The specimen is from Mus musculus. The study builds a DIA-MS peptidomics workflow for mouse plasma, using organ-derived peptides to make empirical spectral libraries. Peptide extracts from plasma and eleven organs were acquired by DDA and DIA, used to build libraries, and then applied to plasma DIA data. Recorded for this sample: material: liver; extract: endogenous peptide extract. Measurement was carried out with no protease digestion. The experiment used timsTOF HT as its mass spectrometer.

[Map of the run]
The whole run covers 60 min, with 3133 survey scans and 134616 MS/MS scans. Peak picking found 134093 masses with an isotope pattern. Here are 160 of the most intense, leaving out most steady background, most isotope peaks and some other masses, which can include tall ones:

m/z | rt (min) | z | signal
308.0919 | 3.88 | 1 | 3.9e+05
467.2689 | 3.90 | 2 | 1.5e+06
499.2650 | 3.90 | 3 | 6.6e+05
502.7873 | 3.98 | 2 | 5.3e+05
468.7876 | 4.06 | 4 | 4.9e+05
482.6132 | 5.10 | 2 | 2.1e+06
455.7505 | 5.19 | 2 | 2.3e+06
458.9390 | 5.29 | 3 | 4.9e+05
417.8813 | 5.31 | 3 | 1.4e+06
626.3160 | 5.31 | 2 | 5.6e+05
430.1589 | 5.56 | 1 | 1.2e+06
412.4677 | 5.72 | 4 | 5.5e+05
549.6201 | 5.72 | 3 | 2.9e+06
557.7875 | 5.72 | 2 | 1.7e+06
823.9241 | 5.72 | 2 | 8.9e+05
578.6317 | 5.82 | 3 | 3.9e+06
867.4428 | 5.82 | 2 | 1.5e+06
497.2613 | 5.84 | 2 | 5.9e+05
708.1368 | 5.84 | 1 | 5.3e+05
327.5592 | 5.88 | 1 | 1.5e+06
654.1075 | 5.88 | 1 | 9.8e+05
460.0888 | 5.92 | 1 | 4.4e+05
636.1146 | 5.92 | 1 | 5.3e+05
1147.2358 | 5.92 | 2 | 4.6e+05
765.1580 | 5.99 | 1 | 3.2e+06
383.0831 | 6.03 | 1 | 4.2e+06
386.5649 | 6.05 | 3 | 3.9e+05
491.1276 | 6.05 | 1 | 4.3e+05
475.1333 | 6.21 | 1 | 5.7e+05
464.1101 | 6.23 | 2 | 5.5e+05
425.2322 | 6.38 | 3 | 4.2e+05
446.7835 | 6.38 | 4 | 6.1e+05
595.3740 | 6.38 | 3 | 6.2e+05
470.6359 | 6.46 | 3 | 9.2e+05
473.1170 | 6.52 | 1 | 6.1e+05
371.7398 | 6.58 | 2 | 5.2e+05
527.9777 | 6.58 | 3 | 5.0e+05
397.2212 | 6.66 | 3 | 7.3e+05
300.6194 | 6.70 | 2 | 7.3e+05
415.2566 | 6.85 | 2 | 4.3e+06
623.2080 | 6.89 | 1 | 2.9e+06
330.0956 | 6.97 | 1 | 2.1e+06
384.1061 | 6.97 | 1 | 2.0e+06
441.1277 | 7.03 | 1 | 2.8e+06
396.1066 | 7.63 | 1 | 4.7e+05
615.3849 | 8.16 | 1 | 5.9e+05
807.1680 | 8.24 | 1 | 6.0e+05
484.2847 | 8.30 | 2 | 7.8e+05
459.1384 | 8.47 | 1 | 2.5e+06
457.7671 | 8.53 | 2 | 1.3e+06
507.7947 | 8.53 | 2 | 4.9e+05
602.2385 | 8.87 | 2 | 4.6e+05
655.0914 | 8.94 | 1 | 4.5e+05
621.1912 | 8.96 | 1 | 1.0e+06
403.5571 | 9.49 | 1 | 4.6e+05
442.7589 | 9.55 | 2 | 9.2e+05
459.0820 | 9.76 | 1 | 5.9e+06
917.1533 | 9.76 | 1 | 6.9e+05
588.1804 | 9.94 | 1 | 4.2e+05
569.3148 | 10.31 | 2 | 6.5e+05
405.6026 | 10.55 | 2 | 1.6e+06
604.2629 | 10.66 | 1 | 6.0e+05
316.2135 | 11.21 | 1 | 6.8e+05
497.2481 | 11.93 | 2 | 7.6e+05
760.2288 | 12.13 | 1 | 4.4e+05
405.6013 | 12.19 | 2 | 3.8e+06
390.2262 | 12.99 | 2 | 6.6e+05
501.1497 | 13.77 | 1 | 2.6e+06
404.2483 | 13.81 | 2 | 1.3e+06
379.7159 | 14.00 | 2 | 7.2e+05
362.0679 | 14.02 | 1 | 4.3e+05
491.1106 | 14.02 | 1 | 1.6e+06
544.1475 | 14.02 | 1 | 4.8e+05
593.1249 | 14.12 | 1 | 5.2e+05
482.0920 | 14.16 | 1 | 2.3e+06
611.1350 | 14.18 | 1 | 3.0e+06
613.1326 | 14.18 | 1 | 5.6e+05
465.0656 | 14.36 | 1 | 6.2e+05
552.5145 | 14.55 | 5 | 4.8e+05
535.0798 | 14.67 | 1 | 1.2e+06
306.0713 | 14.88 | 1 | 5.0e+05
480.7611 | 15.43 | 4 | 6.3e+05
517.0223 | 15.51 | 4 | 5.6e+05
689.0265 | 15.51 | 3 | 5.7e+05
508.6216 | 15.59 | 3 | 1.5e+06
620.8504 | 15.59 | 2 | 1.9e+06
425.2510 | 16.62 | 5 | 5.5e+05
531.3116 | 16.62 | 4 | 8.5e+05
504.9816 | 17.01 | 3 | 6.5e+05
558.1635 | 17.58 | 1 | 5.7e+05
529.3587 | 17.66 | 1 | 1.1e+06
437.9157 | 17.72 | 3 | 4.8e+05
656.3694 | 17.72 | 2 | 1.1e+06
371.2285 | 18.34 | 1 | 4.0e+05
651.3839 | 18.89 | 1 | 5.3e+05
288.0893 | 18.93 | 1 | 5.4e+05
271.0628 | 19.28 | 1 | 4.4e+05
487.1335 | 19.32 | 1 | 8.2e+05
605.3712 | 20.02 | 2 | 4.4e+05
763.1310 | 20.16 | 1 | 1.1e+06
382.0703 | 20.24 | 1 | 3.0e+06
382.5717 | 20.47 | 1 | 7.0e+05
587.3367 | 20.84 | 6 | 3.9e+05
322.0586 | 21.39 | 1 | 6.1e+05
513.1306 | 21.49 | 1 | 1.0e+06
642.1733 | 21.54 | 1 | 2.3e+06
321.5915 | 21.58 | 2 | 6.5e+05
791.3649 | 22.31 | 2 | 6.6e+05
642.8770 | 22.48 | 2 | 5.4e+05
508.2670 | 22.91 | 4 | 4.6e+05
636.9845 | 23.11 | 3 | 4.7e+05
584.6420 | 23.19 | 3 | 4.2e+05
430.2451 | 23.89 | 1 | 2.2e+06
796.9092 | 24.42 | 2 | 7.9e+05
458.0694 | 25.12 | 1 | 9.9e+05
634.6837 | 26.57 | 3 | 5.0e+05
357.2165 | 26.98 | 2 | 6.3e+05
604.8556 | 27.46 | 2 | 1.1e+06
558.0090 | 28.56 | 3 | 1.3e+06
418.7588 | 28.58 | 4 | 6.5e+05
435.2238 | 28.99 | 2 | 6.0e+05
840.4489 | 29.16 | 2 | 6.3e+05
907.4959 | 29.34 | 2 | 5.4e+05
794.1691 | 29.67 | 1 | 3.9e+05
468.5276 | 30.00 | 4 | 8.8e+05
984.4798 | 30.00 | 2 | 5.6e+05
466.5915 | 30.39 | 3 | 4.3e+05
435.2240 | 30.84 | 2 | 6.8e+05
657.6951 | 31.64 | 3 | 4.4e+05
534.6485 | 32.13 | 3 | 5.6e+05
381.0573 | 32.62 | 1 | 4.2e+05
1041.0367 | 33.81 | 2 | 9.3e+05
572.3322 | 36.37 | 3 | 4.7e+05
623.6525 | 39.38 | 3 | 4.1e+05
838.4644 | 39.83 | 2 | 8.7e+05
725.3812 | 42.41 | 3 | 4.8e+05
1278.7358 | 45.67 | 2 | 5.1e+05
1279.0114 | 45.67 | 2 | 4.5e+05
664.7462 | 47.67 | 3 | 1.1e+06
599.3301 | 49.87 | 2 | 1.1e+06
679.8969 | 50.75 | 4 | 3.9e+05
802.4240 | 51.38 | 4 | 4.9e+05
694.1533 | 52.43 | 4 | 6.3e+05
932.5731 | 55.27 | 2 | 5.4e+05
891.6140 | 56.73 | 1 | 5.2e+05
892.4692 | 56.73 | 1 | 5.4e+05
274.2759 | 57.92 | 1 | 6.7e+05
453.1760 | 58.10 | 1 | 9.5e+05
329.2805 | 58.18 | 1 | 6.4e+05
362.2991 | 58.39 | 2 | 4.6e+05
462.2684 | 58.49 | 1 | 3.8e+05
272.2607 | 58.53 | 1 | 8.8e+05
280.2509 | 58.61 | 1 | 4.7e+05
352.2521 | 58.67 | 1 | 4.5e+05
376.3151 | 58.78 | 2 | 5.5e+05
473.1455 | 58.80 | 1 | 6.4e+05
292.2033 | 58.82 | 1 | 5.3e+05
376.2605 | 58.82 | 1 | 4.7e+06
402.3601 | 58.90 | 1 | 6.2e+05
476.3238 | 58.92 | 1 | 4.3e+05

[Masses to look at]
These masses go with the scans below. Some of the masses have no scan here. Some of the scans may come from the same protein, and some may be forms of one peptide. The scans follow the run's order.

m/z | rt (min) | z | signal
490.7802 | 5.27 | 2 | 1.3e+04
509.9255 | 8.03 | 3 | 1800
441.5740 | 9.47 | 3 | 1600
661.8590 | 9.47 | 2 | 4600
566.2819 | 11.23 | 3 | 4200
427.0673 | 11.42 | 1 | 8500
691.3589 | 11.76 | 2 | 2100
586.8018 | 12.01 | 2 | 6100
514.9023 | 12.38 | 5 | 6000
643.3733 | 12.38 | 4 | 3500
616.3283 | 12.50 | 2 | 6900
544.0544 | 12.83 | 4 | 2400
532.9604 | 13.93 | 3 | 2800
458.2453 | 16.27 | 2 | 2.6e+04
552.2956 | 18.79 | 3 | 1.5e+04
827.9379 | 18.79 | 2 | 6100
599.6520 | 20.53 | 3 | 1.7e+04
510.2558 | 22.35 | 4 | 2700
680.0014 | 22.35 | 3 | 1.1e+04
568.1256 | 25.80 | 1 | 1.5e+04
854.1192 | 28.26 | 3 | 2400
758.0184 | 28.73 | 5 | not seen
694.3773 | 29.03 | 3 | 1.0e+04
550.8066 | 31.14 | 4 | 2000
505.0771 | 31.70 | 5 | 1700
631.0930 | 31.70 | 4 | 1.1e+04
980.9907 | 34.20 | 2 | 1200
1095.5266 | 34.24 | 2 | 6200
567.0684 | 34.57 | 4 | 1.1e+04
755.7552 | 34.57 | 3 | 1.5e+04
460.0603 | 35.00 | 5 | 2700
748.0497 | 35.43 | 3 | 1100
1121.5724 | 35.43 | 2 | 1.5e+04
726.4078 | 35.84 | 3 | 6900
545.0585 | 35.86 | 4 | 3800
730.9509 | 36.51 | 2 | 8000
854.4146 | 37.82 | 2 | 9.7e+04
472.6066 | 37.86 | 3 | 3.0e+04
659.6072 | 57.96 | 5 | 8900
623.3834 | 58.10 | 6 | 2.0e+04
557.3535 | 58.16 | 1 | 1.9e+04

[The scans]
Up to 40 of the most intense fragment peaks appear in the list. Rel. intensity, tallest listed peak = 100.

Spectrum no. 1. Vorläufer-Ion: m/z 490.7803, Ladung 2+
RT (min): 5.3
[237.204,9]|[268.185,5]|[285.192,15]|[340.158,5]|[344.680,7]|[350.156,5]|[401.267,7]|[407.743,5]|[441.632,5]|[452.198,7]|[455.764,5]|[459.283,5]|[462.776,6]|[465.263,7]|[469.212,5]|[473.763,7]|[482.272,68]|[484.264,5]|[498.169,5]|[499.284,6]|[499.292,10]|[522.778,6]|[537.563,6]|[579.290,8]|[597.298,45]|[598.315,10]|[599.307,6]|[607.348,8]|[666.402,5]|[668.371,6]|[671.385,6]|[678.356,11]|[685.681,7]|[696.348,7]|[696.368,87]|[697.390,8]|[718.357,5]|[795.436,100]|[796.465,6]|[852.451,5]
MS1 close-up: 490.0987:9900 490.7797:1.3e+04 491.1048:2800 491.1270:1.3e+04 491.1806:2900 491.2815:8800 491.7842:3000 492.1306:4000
Interpretation: GKVVDPTHK (confidence 99%)
Peak annotations: 285.192 b3, 482.272 y4, 499.284 b5, 579.290 y5-18, 597.298 y5, 678.356 y6-18, 696.368 y6, 697.390 b7, 795.436 y7

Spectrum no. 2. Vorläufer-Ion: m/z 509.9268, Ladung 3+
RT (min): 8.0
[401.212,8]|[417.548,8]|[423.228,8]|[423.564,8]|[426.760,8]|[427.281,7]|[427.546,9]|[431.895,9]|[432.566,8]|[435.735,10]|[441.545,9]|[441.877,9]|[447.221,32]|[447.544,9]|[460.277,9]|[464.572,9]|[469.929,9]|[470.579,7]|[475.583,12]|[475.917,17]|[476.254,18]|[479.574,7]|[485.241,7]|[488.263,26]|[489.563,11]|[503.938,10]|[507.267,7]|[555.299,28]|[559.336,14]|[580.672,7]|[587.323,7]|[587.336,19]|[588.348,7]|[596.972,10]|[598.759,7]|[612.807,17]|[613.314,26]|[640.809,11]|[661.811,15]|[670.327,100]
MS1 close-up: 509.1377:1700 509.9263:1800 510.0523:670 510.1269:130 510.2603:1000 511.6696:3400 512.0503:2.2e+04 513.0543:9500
Interpretation: RTMVVHEKQDDLG (confidence 90%)
Peak annotations: 488.263 b4, 555.299 b9(2+), 559.336 a5, 587.336 b5, 612.807 b10(2+), 661.811 b11-17(2+), 670.327 b11(2+)

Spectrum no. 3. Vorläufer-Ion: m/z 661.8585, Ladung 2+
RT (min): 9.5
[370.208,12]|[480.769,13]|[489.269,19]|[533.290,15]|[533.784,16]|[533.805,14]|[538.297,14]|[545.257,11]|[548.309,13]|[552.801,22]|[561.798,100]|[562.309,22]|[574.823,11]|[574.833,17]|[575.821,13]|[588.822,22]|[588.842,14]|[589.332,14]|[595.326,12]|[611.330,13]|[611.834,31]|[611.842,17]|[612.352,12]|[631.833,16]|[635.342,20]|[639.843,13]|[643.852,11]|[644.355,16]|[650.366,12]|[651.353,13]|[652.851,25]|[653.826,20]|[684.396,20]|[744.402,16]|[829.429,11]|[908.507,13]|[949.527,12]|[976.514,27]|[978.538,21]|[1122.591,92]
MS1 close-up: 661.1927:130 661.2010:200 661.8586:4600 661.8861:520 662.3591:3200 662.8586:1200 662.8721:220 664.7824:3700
Interpretation: TVGSAEKRAYLQ (confidence 99%)
Peak annotations: 480.769 y8-18(2+), 533.290 y9(2+), 545.257 b6, 561.798 y10(2+), 588.822 b11(2+), 611.330 y11(2+), 650.366 y5, 652.851 p-18(2+), 978.538 y8, 1122.591 y10

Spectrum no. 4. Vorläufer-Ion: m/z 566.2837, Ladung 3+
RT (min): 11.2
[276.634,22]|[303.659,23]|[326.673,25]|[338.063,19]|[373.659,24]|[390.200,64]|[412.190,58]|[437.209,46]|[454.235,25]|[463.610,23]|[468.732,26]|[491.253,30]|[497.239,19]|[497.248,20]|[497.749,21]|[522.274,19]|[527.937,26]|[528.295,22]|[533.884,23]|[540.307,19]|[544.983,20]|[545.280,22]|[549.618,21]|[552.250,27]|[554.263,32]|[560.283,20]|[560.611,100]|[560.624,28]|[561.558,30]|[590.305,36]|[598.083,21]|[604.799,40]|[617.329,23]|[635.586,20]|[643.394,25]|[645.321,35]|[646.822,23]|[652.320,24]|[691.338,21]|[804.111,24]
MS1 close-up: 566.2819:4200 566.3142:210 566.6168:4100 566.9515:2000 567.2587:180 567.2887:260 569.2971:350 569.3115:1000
Interpretation: EERHVGDLGNVTAGKD (confidence 90%)
Peak annotations: 276.634 b4(2+), 390.200 y4, 412.190 b7(2+), 468.732 b8(2+), 491.253 y5, 497.239 b9(2+), 552.250 b4, 554.263 b10(2+), 560.283 p-18(3+), 560.611 p-17(3+), 590.305 y6, 645.321 b12-18(2+)

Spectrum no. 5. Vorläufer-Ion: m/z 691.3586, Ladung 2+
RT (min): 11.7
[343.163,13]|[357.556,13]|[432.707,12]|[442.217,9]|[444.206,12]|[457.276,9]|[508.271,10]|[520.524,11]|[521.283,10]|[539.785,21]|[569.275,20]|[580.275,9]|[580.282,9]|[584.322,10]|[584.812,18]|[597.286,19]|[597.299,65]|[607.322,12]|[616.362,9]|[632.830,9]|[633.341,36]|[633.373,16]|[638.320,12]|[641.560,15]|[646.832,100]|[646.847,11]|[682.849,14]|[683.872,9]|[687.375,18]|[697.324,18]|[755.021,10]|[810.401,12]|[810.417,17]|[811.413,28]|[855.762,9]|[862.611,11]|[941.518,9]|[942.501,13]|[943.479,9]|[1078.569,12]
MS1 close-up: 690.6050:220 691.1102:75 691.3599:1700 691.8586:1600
Interpretation: DVQTKLQQHDVA (confidence 99%)
Peak annotations: 343.163 b3, 444.206 b4, 457.276 int(VQTK), 539.785 b9(2+), 569.275 y5, 597.299 b10(2+), 638.320 b11-17(2+), 646.832 b11(2+), 682.849 p-17(2+), 697.324 y6, 810.417 y7, 941.518 b8, 1078.569 b9

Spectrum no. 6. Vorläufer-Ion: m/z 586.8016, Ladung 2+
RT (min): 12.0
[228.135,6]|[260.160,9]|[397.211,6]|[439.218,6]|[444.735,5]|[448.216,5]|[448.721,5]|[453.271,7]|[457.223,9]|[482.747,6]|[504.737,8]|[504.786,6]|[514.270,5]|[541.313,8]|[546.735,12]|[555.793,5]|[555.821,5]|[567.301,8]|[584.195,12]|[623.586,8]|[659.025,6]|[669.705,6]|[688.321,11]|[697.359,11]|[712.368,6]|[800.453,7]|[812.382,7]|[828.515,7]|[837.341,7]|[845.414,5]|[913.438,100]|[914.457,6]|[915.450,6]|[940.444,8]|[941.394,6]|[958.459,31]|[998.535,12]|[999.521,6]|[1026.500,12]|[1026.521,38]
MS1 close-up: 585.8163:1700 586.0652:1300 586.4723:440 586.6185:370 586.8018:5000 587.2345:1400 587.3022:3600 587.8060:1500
Interpretation: TLNRPDSELQ (confidence 99%)
Peak annotations: 228.135 int(LN), 260.160 y2, 448.216 b8-18(2+), 448.721 b8-18(2+)+i, 457.223 b8(2+), 688.321 y6, 697.359 b6, 913.438 b8, 940.444 y8-18, 958.459 y8, 1026.521 b9

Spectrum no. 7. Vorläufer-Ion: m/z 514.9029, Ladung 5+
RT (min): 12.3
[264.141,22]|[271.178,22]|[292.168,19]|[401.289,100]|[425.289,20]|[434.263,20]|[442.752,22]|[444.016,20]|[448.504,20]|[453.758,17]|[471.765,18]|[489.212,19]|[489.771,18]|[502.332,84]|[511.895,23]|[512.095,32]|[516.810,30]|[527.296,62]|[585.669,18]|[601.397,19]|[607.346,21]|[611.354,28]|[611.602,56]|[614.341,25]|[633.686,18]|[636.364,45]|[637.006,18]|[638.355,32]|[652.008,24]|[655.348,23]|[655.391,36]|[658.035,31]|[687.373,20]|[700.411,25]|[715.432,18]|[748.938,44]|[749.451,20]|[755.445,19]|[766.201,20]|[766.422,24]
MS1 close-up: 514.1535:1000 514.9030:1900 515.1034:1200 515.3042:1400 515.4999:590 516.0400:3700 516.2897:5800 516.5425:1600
Interpretation: KLRAADQYKPKAKYHGNVTLLR (confidence 90%)
Peak annotations: 271.178 y2-17, 401.289 y3, 425.289 int(KPKA), 502.332 y4, 601.397 y5, 636.364 y11(2+), 638.355 b6-17, 655.391 b6, 700.411 y12(2+), 748.938 y13(2+), 755.445 y7-17, 766.422 b7-17

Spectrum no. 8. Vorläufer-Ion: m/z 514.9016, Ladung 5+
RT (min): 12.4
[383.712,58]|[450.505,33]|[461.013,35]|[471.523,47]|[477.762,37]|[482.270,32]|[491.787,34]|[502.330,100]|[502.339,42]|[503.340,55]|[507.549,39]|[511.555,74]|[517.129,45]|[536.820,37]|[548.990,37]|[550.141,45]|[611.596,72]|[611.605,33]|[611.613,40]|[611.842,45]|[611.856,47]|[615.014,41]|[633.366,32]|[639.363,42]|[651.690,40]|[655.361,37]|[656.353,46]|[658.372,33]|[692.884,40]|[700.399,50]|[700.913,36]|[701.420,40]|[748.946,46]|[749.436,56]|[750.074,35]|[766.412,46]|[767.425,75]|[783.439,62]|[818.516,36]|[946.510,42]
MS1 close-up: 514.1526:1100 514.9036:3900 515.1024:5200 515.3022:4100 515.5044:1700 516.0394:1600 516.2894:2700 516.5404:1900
Same precursor as scan 7 and at about the same time. The peaks in common include that scan's y4, y12(2+) and y13(2+).
Interpretation: KLRAADQYKPKAKYHGNVTLLR (confidence 90%)
Peak annotations: 383.712 b7-17(2+), 502.339 y4, 639.363 y16(3+), 700.399 y12(2+), 748.946 y13(2+), 766.412 b7-17, 783.439 b7, 946.510 b8

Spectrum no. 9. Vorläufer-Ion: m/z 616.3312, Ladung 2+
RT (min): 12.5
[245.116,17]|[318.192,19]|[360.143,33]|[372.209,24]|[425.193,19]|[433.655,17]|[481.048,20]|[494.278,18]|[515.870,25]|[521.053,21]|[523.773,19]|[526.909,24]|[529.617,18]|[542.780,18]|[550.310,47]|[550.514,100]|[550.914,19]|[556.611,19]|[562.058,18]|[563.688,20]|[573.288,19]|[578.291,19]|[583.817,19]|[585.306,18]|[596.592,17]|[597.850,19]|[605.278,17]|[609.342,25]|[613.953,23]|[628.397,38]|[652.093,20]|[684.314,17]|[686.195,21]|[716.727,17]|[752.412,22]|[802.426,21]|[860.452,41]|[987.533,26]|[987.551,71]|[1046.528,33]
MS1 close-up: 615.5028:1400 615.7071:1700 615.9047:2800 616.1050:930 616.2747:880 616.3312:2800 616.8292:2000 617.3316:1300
Interpretation: GKWKKPFDPE (confidence 99%)
Peak annotations: 245.116 y2, 360.143 y3, 372.209 b3, 494.278 b8(2+), 523.773 y8(2+), 628.397 b5, 860.452 y7, 987.533 b8, 1046.528 y8

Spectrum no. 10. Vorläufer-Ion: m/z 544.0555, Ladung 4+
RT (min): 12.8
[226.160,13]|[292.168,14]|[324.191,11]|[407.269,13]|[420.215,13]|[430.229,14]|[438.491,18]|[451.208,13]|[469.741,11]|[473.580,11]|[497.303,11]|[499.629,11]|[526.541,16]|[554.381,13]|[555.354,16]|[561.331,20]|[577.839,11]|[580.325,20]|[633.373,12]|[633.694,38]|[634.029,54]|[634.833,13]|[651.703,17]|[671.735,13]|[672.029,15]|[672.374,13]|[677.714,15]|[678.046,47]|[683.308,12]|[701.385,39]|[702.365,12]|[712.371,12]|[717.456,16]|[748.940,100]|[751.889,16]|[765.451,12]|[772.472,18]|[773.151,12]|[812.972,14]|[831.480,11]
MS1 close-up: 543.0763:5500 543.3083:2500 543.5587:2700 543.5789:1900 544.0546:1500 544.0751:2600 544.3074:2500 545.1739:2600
Interpretation: AADQYKPKAKYHGNVTLLR (confidence 90%)
Peak annotations: 499.629 y13(3+), 677.714 y17(3+), 701.385 y18(3+), 748.940 y13(2+), 772.472 y7, 812.972 y14(2+)

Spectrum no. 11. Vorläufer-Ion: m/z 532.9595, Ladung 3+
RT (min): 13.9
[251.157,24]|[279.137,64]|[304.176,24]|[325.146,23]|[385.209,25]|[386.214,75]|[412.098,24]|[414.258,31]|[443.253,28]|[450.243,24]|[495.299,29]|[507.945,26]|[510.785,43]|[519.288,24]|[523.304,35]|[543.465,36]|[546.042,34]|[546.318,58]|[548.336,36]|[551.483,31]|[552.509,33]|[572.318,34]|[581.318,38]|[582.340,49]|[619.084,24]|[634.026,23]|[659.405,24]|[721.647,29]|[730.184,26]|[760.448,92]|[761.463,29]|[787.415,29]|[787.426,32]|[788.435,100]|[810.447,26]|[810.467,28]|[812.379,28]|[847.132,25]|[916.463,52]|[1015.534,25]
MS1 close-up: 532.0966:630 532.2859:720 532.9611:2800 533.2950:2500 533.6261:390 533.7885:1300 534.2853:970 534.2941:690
Interpretation: RAVPASVEHGRVYVG (confidence 90%)
Peak annotations: 495.299 b5, 582.340 b6, 787.426 y7, 810.447 b8, 916.463 y8, 1015.534 y9

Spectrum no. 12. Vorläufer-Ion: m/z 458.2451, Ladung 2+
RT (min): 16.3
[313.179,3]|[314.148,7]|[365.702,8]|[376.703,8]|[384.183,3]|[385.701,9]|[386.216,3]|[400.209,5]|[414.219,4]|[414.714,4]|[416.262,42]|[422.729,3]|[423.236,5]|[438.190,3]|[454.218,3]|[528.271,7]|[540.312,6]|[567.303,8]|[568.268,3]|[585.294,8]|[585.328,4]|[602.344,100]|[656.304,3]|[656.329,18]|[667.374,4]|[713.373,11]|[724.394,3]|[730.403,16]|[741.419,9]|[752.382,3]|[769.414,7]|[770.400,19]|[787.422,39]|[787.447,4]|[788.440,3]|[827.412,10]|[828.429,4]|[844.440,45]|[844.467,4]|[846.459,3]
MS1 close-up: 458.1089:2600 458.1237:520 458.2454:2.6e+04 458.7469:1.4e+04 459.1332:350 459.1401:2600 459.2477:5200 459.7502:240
Interpretation: AGGQWRLQ (confidence 99%)
Peak annotations: 314.148 b4, 365.702 y5(2+), 385.701 y6-17(2+), 416.262 y3, 422.729 y7(2+), 528.271 int(GQWR), 602.344 y4, 656.329 b6, 713.373 y5-17, 730.403 y5, 741.419 a7, 752.382 b7-17, 769.414 b7, 770.400 y6-17, 787.422 y6, 827.412 y7-17, 844.440 y7

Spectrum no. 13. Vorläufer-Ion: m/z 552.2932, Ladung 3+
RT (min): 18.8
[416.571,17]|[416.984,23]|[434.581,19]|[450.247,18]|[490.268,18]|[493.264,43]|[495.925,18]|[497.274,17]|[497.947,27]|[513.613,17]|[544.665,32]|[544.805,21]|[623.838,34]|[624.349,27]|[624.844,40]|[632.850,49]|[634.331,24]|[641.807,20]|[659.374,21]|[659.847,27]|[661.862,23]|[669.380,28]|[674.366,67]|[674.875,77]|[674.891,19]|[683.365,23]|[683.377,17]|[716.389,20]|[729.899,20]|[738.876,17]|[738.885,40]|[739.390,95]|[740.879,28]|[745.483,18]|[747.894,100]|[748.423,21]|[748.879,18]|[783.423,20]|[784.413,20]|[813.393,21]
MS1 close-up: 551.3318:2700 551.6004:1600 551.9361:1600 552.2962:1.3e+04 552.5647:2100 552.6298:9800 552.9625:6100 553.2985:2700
Interpretation: VHKAVLTIDETGTEAA (confidence 90%)
Peak annotations: 544.805 b10-18(2+), 623.838 b12-18(2+), 632.850 b12(2+), 674.366 b13-18(2+), 683.377 b13(2+), 738.885 b14-18(2+), 739.390 b14-17(2+), 747.894 b14(2+), 783.423 b15(2+)

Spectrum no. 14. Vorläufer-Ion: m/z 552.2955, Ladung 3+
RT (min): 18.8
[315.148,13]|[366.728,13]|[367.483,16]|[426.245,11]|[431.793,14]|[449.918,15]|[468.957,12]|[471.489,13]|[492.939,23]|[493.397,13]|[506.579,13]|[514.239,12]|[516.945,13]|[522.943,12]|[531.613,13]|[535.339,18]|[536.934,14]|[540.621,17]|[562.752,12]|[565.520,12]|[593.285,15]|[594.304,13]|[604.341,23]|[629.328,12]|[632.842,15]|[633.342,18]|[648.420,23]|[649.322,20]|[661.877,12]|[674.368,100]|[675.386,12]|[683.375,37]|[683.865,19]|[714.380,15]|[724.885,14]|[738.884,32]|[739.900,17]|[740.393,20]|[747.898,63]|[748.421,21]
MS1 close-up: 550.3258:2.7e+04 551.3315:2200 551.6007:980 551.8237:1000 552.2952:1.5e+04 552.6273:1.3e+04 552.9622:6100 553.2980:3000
Interpretation: VHKAVLTIDETGTEAA (confidence 90%)
Peak annotations: 366.728 b7-17(2+), 535.339 b5, 604.341 b11(2+), 648.420 b6, 674.368 b13-18(2+), 683.375 b13(2+), 747.898 b14(2+)

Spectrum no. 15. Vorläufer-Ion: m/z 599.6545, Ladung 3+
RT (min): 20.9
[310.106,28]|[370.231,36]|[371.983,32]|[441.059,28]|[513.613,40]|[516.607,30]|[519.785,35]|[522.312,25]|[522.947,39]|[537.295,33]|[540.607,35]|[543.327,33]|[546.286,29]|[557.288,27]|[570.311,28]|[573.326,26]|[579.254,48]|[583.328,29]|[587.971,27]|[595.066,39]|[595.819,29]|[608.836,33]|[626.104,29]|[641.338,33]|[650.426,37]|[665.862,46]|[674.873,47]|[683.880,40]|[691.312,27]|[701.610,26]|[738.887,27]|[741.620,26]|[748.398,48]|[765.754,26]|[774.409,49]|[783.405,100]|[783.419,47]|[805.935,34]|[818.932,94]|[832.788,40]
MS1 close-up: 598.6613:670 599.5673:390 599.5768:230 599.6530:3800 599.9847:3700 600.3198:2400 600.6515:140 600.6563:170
Interpretation: VHKAVLTIDETGTEAAAA (confidence 60%); else something unlisted (confidence 40%)
Peak annotations: 595.819 b11-17(2+), 691.312 y8, 738.887 b14-18(2+), 774.409 b15-18(2+), 783.405 b15(2+), 818.932 b16(2+)

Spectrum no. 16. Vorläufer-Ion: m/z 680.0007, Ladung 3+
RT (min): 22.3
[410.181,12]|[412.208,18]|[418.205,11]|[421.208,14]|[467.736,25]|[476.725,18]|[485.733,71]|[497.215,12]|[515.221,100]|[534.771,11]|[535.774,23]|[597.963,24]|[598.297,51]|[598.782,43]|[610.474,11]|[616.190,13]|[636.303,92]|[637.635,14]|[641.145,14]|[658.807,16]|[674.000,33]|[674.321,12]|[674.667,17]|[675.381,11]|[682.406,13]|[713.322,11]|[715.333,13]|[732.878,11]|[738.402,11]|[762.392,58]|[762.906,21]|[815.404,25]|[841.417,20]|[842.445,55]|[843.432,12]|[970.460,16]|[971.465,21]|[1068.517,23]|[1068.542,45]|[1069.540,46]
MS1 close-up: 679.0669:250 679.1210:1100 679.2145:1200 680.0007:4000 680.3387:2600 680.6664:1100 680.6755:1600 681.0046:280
Interpretation: ERGGDPTKEPEPVVHYDI (confidence 90%)
Peak annotations: 412.208 b8-18(2+), 421.208 b8(2+), 476.725 b9-18(2+), 485.733 b9(2+), 497.215 b5-18, 515.221 b5, 534.771 y9(2+), 598.782 b11(2+), 674.000 p-18(3+), 674.321 p-17(3+), 713.322 b7, 762.392 y13(2+), 841.417 b8, 842.445 y7, 970.460 b9, 1068.542 y9, 1069.540 y9+i

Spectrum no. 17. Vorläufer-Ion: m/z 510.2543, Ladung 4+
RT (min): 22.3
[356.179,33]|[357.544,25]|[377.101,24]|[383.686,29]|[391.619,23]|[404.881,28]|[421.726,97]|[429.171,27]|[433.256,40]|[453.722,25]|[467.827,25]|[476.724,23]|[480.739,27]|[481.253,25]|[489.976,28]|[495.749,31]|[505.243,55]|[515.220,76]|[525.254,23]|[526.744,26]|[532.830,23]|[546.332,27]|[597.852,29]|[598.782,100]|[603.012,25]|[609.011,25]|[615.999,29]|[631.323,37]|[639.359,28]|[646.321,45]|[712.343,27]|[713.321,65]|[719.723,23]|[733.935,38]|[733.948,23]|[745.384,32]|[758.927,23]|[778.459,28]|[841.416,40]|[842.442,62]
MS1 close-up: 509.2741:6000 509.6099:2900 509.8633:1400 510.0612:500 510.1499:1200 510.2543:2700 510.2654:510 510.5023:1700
The same neutral mass as scan 16, in a different charge state and at about the same time. The peaks in common include scan 16's b5, b7, b8, b11(2+) and y7.
Interpretation: ERGGDPTKEPEPVVHYDI (confidence 90%)
Peak annotations: 421.726 y7(2+), 433.256 int(PVVH), 476.724 b9-18(2+), 515.220 b5, 525.254 b10-18(2+), 598.782 b11(2+), 646.321 y5, 713.321 b7, 745.384 y6, 841.416 b8, 842.442 y7

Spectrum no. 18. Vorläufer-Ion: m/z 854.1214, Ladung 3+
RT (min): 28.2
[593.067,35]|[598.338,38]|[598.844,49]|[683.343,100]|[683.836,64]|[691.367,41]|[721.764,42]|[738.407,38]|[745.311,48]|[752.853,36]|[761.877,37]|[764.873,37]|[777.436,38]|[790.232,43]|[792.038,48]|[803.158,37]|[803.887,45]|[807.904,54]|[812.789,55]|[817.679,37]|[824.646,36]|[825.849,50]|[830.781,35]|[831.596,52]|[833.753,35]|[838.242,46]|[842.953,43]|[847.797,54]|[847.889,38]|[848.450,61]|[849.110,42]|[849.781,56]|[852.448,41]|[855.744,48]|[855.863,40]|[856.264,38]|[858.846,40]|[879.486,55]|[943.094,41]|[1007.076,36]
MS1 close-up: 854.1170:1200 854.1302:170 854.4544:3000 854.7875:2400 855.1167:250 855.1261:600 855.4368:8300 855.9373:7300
Interpretation: SNLSNTSHAPKLDPGSPELQQVLK (confidence 60%); else something unlisted (confidence 40%)
Peak annotations: 598.338 y11(2+), 598.844 y11(2+)+i, 683.343 b13(2+), 803.887 b16(2+), 848.450 p-17(3+)

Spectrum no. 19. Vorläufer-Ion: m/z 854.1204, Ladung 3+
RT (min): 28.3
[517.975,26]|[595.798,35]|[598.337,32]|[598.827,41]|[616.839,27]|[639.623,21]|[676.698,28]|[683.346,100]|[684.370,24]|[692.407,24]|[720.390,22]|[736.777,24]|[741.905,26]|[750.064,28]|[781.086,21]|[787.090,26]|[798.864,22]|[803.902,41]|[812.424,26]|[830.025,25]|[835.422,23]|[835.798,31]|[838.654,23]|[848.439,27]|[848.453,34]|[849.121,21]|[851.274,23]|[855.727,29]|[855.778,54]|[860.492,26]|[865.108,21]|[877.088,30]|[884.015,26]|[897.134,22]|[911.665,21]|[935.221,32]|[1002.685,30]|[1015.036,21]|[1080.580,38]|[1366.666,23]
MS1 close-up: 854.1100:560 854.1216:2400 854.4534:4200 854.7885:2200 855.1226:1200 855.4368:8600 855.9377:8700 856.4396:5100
Interpretation: SNLSNTSHAPKLDPGSPELQQVLK (confidence 60%); else something unlisted (confidence 40%)
Peak annotations: 598.337 y11(2+), 683.346 b13(2+), 787.090 y22(3+), 803.902 b16(2+), 848.439 p-17(3+), 860.492 y16(2+)

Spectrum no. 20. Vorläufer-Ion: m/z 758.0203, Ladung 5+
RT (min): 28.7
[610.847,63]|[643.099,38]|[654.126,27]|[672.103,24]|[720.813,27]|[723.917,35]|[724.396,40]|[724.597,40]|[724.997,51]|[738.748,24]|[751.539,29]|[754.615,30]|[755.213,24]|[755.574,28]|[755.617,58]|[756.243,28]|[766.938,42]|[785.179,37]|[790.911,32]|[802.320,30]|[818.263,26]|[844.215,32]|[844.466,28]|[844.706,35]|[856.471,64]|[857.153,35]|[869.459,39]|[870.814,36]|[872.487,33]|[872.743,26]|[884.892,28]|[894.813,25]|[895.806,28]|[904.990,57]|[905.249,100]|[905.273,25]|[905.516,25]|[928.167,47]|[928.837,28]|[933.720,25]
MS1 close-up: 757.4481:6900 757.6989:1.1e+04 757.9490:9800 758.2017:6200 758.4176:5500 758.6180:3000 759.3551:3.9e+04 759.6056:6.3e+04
Interpretation: no reliable match

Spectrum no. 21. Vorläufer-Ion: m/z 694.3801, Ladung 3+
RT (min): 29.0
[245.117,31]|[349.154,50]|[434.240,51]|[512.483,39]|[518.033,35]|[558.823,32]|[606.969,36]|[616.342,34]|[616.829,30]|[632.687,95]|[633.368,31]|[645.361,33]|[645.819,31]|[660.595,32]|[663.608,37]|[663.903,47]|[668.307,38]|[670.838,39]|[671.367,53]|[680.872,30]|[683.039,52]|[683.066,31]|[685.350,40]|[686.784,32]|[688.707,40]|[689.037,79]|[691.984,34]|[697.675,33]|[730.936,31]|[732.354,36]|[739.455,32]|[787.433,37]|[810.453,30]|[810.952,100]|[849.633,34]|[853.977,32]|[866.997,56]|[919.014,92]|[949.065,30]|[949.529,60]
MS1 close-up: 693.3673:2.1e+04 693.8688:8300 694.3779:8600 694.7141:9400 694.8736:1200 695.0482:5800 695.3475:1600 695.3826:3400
Interpretation: ANYILFKGKWKKPFDPE (confidence 90%)
Peak annotations: 245.117 y2, 349.154 b3, 632.687 y15(3+), 671.367 y11-18(2+), 688.707 p-17(3+), 689.037 p-17(3+)+i, 730.936 b12-17(2+), 732.354 y6, 810.453 y13(2+), 866.997 y14(2+), 919.014 b15(2+)

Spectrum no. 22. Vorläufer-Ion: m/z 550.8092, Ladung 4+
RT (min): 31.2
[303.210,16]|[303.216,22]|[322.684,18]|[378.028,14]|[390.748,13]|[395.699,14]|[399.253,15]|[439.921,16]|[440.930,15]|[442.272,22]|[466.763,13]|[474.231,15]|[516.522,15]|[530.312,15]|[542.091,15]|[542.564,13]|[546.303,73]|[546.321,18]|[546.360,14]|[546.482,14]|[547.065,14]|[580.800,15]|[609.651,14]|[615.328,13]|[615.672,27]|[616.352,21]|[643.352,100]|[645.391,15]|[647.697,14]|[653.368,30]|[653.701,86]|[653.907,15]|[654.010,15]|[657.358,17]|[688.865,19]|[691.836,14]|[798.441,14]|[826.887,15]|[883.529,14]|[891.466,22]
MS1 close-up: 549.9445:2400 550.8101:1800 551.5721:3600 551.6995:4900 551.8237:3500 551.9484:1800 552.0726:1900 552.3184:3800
Interpretation: EILEEARKAIGVTFPQDKR (confidence 90%)
Peak annotations: 303.216 y2, 546.303 y4, 615.672 y16(3+), 616.352 y11(2+), 643.352 y5, 653.368 y17(3+), 891.466 y7

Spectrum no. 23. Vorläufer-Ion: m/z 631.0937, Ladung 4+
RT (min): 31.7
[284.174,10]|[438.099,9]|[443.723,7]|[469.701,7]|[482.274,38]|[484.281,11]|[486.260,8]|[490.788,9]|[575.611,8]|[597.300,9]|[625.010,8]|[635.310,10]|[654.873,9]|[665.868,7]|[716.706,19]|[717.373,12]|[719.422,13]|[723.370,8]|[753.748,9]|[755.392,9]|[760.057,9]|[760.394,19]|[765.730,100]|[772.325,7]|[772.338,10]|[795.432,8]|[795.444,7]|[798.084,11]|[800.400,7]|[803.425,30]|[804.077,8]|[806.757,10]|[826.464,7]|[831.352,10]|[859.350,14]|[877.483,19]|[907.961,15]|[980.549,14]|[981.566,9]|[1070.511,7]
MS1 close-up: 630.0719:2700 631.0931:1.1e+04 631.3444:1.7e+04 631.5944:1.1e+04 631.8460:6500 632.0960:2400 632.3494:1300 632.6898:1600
Relative to scan 1, this peptide measures about 1540.80 Da heavier. Shared peaks include scan 1's y4, y5 and y7.
Interpretation: IIFEEHTQSPIFVGKVVDPTHK (confidence 90%)
Peak annotations: 284.174 y2, 482.274 y4, 490.788 y9(2+), 597.300 y5, 716.706 y19(3+), 765.730 y20(3+), 795.432 y7, 803.425 y21(3+), 826.464 y15(2+), 980.549 y9

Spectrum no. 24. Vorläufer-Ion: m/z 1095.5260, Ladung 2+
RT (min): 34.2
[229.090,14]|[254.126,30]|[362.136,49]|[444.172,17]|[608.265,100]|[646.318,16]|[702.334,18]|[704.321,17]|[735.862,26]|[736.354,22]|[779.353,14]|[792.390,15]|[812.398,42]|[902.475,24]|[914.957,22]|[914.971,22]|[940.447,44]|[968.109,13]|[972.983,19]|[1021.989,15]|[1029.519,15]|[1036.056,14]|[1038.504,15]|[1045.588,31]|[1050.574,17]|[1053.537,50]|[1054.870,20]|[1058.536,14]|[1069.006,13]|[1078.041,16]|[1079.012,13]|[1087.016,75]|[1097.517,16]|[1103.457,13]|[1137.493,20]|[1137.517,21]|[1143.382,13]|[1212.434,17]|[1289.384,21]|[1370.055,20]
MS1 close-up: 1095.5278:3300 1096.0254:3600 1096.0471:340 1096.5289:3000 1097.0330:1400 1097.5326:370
Interpretation: NRPDSELQLSTGNGLFVNND (confidence 90%)
Peak annotations: 254.126 b2-17, 362.136 y3, 444.172 y4-17, 608.265 y5, 704.321 y6-17, 812.398 b7, 914.957 b17(2+), 940.447 b8, 1038.504 y19(2+), 1053.537 b9, 1087.016 p-17(2+), 1137.517 y11

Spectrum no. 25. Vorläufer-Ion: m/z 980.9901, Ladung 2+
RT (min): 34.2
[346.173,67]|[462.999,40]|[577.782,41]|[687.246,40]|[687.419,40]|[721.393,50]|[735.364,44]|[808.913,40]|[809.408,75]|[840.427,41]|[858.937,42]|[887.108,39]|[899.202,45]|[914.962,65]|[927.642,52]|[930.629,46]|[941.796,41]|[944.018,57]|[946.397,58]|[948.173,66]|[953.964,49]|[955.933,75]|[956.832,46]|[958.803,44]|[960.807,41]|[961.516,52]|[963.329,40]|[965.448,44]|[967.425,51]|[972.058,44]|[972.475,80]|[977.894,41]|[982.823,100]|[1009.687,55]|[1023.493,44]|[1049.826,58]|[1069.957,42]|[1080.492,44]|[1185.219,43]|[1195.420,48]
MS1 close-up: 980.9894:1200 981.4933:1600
Interpretation: RPDSELQLSTGNGLFVNN (confidence 45%); else GHRGRGGFNMRGGNFRGGA (confidence 20%); else something unlisted (confidence 35%)
Another sequence also explains some of the peaks.
Peak annotations for the leading candidate: 346.173 y3, 914.962 b17(2+), 972.475 p-17(2+)

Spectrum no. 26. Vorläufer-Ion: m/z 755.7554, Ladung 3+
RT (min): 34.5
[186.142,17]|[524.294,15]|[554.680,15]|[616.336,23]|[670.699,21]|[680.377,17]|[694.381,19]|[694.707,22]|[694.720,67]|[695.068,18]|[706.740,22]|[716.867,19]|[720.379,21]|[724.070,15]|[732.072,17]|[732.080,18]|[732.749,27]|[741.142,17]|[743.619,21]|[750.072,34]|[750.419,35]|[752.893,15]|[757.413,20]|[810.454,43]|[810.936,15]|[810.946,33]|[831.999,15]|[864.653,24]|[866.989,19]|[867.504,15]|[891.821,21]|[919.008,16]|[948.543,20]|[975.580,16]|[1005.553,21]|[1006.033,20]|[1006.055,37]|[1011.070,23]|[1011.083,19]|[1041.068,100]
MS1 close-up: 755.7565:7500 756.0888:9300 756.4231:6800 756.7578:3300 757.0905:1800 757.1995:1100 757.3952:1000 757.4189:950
Relative to scan 21, the neutral mass is about 184.13 Da heavier. The peaks in common include scan 21's y13(2+) and y14(2+). Moved by the same mass, divided by the ion's charge: that scan's b15(2+) to 1011.070 (b17(2+) here).
Interpretation: ALANYILFKGKWKKPFDPE (confidence 90%)
Peak annotations: 616.336 y10(2+), 670.699 y16(3+), 680.377 y11(2+), 694.381 y17(3+), 732.080 y18(3+), 750.072 p-17(3+), 810.454 y13(2+), 866.989 y14(2+), 948.543 y15(2+), 1005.553 y16(2+), 1006.055 y16(2+)+i, 1011.070 b17(2+), 1041.068 y17(2+)

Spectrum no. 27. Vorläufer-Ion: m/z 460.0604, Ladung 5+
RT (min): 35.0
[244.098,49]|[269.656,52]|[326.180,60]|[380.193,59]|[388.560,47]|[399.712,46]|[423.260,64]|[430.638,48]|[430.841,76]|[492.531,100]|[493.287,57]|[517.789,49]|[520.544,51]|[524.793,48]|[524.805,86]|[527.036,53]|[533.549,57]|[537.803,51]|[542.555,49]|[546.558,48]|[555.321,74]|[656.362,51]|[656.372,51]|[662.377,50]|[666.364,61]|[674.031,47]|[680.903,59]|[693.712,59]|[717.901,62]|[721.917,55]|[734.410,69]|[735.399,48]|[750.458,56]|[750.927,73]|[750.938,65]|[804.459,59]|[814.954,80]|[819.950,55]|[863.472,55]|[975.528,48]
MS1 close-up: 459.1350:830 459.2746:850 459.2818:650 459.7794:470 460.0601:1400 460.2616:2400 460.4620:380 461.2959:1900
Interpretation: [Acetyl]-AAQKINEGLEHLAKAEKYLK (confidence 60%); else something unlisted (confidence 40%)
Peak annotations: 326.180 b6-17(2+), 380.193 int(LEH), 423.260 y3, 656.372 y11-18(2+), 662.377 y5-18, 721.917 y12(2+), 734.410 y6-17, 814.954 y14(2+), 863.472 y15-17(2+)

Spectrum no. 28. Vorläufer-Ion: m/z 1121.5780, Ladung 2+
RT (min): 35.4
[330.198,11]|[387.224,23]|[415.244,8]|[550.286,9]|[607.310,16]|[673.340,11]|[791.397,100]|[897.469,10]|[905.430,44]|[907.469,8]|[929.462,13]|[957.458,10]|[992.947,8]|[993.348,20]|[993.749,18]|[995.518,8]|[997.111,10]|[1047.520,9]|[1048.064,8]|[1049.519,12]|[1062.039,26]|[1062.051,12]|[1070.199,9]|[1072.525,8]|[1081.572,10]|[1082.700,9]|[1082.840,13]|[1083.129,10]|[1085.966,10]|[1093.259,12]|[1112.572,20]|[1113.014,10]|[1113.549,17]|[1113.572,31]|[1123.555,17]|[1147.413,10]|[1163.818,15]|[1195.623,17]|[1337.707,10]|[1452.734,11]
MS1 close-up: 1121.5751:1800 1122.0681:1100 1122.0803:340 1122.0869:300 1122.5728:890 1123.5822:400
Interpretation: AGGQWRLQQGLAANPSGYGPLT (confidence 90%)
Peak annotations: 330.198 y3, 387.224 y4, 550.286 y5, 607.310 y6, 791.397 y8, 897.469 b8, 905.430 y9, 1047.520 y11, 1062.039 b21(2+), 1112.572 p-18(2+), 1195.623 b11, 1337.707 b13

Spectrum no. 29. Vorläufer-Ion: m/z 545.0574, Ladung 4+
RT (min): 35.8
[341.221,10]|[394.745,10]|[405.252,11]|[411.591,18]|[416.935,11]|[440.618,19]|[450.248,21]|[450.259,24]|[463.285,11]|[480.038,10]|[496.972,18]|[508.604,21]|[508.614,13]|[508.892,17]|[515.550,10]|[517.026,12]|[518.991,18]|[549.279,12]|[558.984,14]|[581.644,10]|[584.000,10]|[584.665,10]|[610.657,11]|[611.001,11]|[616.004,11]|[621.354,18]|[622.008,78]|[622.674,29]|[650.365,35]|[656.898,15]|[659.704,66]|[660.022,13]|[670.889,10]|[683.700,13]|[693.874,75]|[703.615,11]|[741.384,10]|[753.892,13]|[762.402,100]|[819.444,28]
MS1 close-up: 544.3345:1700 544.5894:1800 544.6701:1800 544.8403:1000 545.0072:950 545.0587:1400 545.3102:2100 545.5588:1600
Interpretation: SIINIIHSSLAEPRVSVREG (confidence 90%)
Peak annotations: 341.221 int(IIN), 450.259 y8(2+), 508.604 y14(3+), 584.000 y16(3+), 622.008 y17(3+), 650.365 y12(2+), 659.704 y18(3+), 693.874 y13(2+), 753.892 y14-17(2+), 762.402 y14(2+)

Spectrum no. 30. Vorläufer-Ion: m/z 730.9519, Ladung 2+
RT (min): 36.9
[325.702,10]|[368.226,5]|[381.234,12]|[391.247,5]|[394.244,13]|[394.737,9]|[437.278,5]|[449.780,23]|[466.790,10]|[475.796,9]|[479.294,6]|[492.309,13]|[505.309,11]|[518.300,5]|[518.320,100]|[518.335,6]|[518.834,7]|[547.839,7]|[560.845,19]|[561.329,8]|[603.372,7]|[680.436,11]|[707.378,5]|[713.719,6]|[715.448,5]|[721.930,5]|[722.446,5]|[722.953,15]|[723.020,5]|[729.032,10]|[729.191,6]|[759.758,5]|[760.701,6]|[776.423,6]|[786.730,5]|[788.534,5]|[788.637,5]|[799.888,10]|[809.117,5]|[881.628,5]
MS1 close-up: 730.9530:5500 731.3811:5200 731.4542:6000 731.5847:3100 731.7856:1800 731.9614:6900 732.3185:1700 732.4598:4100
Interpretation: no confident match

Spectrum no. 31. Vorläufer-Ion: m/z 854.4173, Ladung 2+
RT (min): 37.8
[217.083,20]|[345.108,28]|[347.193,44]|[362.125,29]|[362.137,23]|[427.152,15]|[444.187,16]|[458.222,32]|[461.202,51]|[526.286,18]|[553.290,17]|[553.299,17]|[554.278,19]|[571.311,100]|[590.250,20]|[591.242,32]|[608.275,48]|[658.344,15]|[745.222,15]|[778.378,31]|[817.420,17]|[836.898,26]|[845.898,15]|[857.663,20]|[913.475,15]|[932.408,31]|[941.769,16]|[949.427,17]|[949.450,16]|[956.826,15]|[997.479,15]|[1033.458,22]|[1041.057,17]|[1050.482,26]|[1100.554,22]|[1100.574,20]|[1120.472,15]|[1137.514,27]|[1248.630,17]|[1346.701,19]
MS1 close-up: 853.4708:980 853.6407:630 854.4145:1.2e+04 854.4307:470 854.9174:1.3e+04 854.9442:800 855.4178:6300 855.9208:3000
Relative to scan 24, this peptide measures about 482.22 Da lighter. Shared peaks include that scan's y5 and y11. Shifted by that mass: scan 24's b8 to 458.222 (b4 here), b9 to 571.311 (b5 here).
Interpretation: SELQLSTGNGLFVNND (confidence 99%)
Peak annotations: 217.083 b2, 345.108 y3-17, 362.125 y3, 458.222 b4, 461.202 y4, 553.299 b5-18, 554.278 b5-17, 571.311 b5, 590.250 y5-18, 591.242 y5-17, 608.275 y5, 658.344 b6, 778.378 y7, 845.898 p-17(2+), 932.408 y9-17, 949.427 y9, 1033.458 y10-17, 1050.482 y10, 1100.554 b11, 1120.472 y11-17, 1137.514 y11, 1346.701 b13

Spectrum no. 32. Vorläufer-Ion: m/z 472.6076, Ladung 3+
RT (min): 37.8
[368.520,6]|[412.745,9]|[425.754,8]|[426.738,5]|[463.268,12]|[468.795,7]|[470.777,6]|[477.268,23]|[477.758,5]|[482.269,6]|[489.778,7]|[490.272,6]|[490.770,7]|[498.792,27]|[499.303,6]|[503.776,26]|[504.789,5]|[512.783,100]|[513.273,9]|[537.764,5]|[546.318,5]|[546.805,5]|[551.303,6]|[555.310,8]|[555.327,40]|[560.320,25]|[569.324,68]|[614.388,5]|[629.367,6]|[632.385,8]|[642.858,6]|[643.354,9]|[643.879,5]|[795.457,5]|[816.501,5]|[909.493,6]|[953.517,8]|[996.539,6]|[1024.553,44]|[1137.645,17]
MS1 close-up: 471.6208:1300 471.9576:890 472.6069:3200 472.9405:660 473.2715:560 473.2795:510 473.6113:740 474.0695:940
Interpretation: LKRSFYGTALFL (confidence 99%)
Peak annotations: 426.738 b7(2+), 477.268 b8(2+), 503.776 b9-18(2+), 512.783 b9(2+), 546.318 y5-18, 560.320 b10-18(2+), 569.324 b10(2+), 614.388 b5-18, 632.385 b5, 642.858 b11(2+), 643.354 y11-17(2+), 795.457 b6, 953.517 b8, 1024.553 b9, 1137.645 b10

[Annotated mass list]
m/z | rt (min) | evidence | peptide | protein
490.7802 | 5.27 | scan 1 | GKVVDPTHK | Serpina1b (or a close relative)
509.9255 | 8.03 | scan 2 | RTMVVHEKQDDLG | Sod1
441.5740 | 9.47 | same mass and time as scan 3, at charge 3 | TVGSAEKRAYLQ | Fasn
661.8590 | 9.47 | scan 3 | TVGSAEKRAYLQ | Fasn
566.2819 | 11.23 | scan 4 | EERHVGDLGNVTAGKD | Sod1
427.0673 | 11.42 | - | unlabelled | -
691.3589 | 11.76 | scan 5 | DVQTKLQQHDVA | Fasn
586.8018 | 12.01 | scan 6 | TLNRPDSELQ | Serpina1b (or a close relative)
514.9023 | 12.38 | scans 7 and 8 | KLRAADQYKPKAKYHGNVTLLR | Fasn
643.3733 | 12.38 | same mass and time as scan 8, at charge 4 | KLRAADQYKPKAKYHGNVTLLR | Fasn
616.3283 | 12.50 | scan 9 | GKWKKPFDPE | Serpina1b (or a close relative)
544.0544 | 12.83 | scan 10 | AADQYKPKAKYHGNVTLLR | Fasn
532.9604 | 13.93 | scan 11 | RAVPASVEHGRVYVG | Hsd3b7
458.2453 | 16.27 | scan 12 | AGGQWRLQ | Mrpl52
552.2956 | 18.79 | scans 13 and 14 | VHKAVLTIDETGTEAA | Serpina1b (or a close relative)
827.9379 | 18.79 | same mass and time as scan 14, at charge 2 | VHKAVLTIDETGTEAA | Serpina1b (or a close relative)
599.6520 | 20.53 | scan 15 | VHKAVLTIDETGTEAAAA (uncertain) | Serpina1b (or a close relative), if the peptide is right
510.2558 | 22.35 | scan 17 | ERGGDPTKEPEPVVHYDI | Ndufb8
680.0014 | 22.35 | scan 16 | ERGGDPTKEPEPVVHYDI | Ndufb8
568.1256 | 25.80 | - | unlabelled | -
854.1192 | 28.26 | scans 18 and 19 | SNLSNTSHAPKLDPGSPELQQVLK (uncertain) | Fasn, if the peptide is right
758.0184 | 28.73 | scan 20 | unlabelled | -
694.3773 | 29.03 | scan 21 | ANYILFKGKWKKPFDPE | Serpina1b (or a close relative)
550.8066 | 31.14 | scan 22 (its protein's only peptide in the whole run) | EILEEARKAIGVTFPQDKR | Dhdh (rests on one peptide)
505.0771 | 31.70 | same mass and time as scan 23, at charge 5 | IIFEEHTQSPIFVGKVVDPTHK | Serpina1b (or a close relative)
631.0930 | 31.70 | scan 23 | IIFEEHTQSPIFVGKVVDPTHK | Serpina1b (or a close relative)
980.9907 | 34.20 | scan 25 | RPDSELQLSTGNGLFVNN (only a guess) | Serpina1b (or a close relative), if the peptide is right
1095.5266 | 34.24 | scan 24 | NRPDSELQLSTGNGLFVNND | Serpina1b (or a close relative)
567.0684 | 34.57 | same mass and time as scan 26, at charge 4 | ALANYILFKGKWKKPFDPE | Serpina1b (or a close relative)
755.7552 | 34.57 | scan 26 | ALANYILFKGKWKKPFDPE | Serpina1b (or a close relative)
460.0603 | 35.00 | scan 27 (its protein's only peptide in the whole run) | [Acetyl]-AAQKINEGLEHLAKAEKYLK (uncertain) | Napg, if the peptide is right (rests on one peptide)
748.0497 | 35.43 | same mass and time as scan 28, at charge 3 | AGGQWRLQQGLAANPSGYGPLT | Mrpl52
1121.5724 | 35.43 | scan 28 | AGGQWRLQQGLAANPSGYGPLT | Mrpl52
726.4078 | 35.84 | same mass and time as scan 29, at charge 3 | SIINIIHSSLAEPRVSVREG | Fasn
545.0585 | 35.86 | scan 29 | SIINIIHSSLAEPRVSVREG | Fasn
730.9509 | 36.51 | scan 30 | unlabelled | -
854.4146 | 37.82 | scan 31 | SELQLSTGNGLFVNND | Serpina1b (or a close relative)
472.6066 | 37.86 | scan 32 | LKRSFYGTALFL | Fasn
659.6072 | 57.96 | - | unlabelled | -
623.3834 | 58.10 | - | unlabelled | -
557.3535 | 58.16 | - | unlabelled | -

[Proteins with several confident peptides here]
- Scans 1, 6, 9, 13, 14, 21, 23, 24, 26 and 31: 9 peptides of Alpha-1-antitrypsin 1-2 (Serpina1b, P22599). These scans cover residues 120-141, 201-219, 352-367 and 392-413 of its 413 residues. Each could also come from a close relative. Scans 15 and 25 may belong here too.
- Scans 2 and 4: 2 peptides of Superoxide dismutase [Cu-Zn] (Sod1, P08228). These scans cover residues 78-93 and 116-128 of its 154 residues.
- Scans 3, 5, 7, 8, 10, 29 and 32: 6 peptides of Fatty acid synthase (Fasn, P19096). These scans cover residues 1277-1288, 1385-1396, 1691-1702, 2419-2440 and 2485-2504 of its 2504 residues. Scans 18 and 19 may belong here too.
- Scans 12 and 28: 2 peptides of Large ribosomal subunit protein mL52 (Mrpl52, Q9D0Y8). These scans cover residues 22-43 of its 121 residues.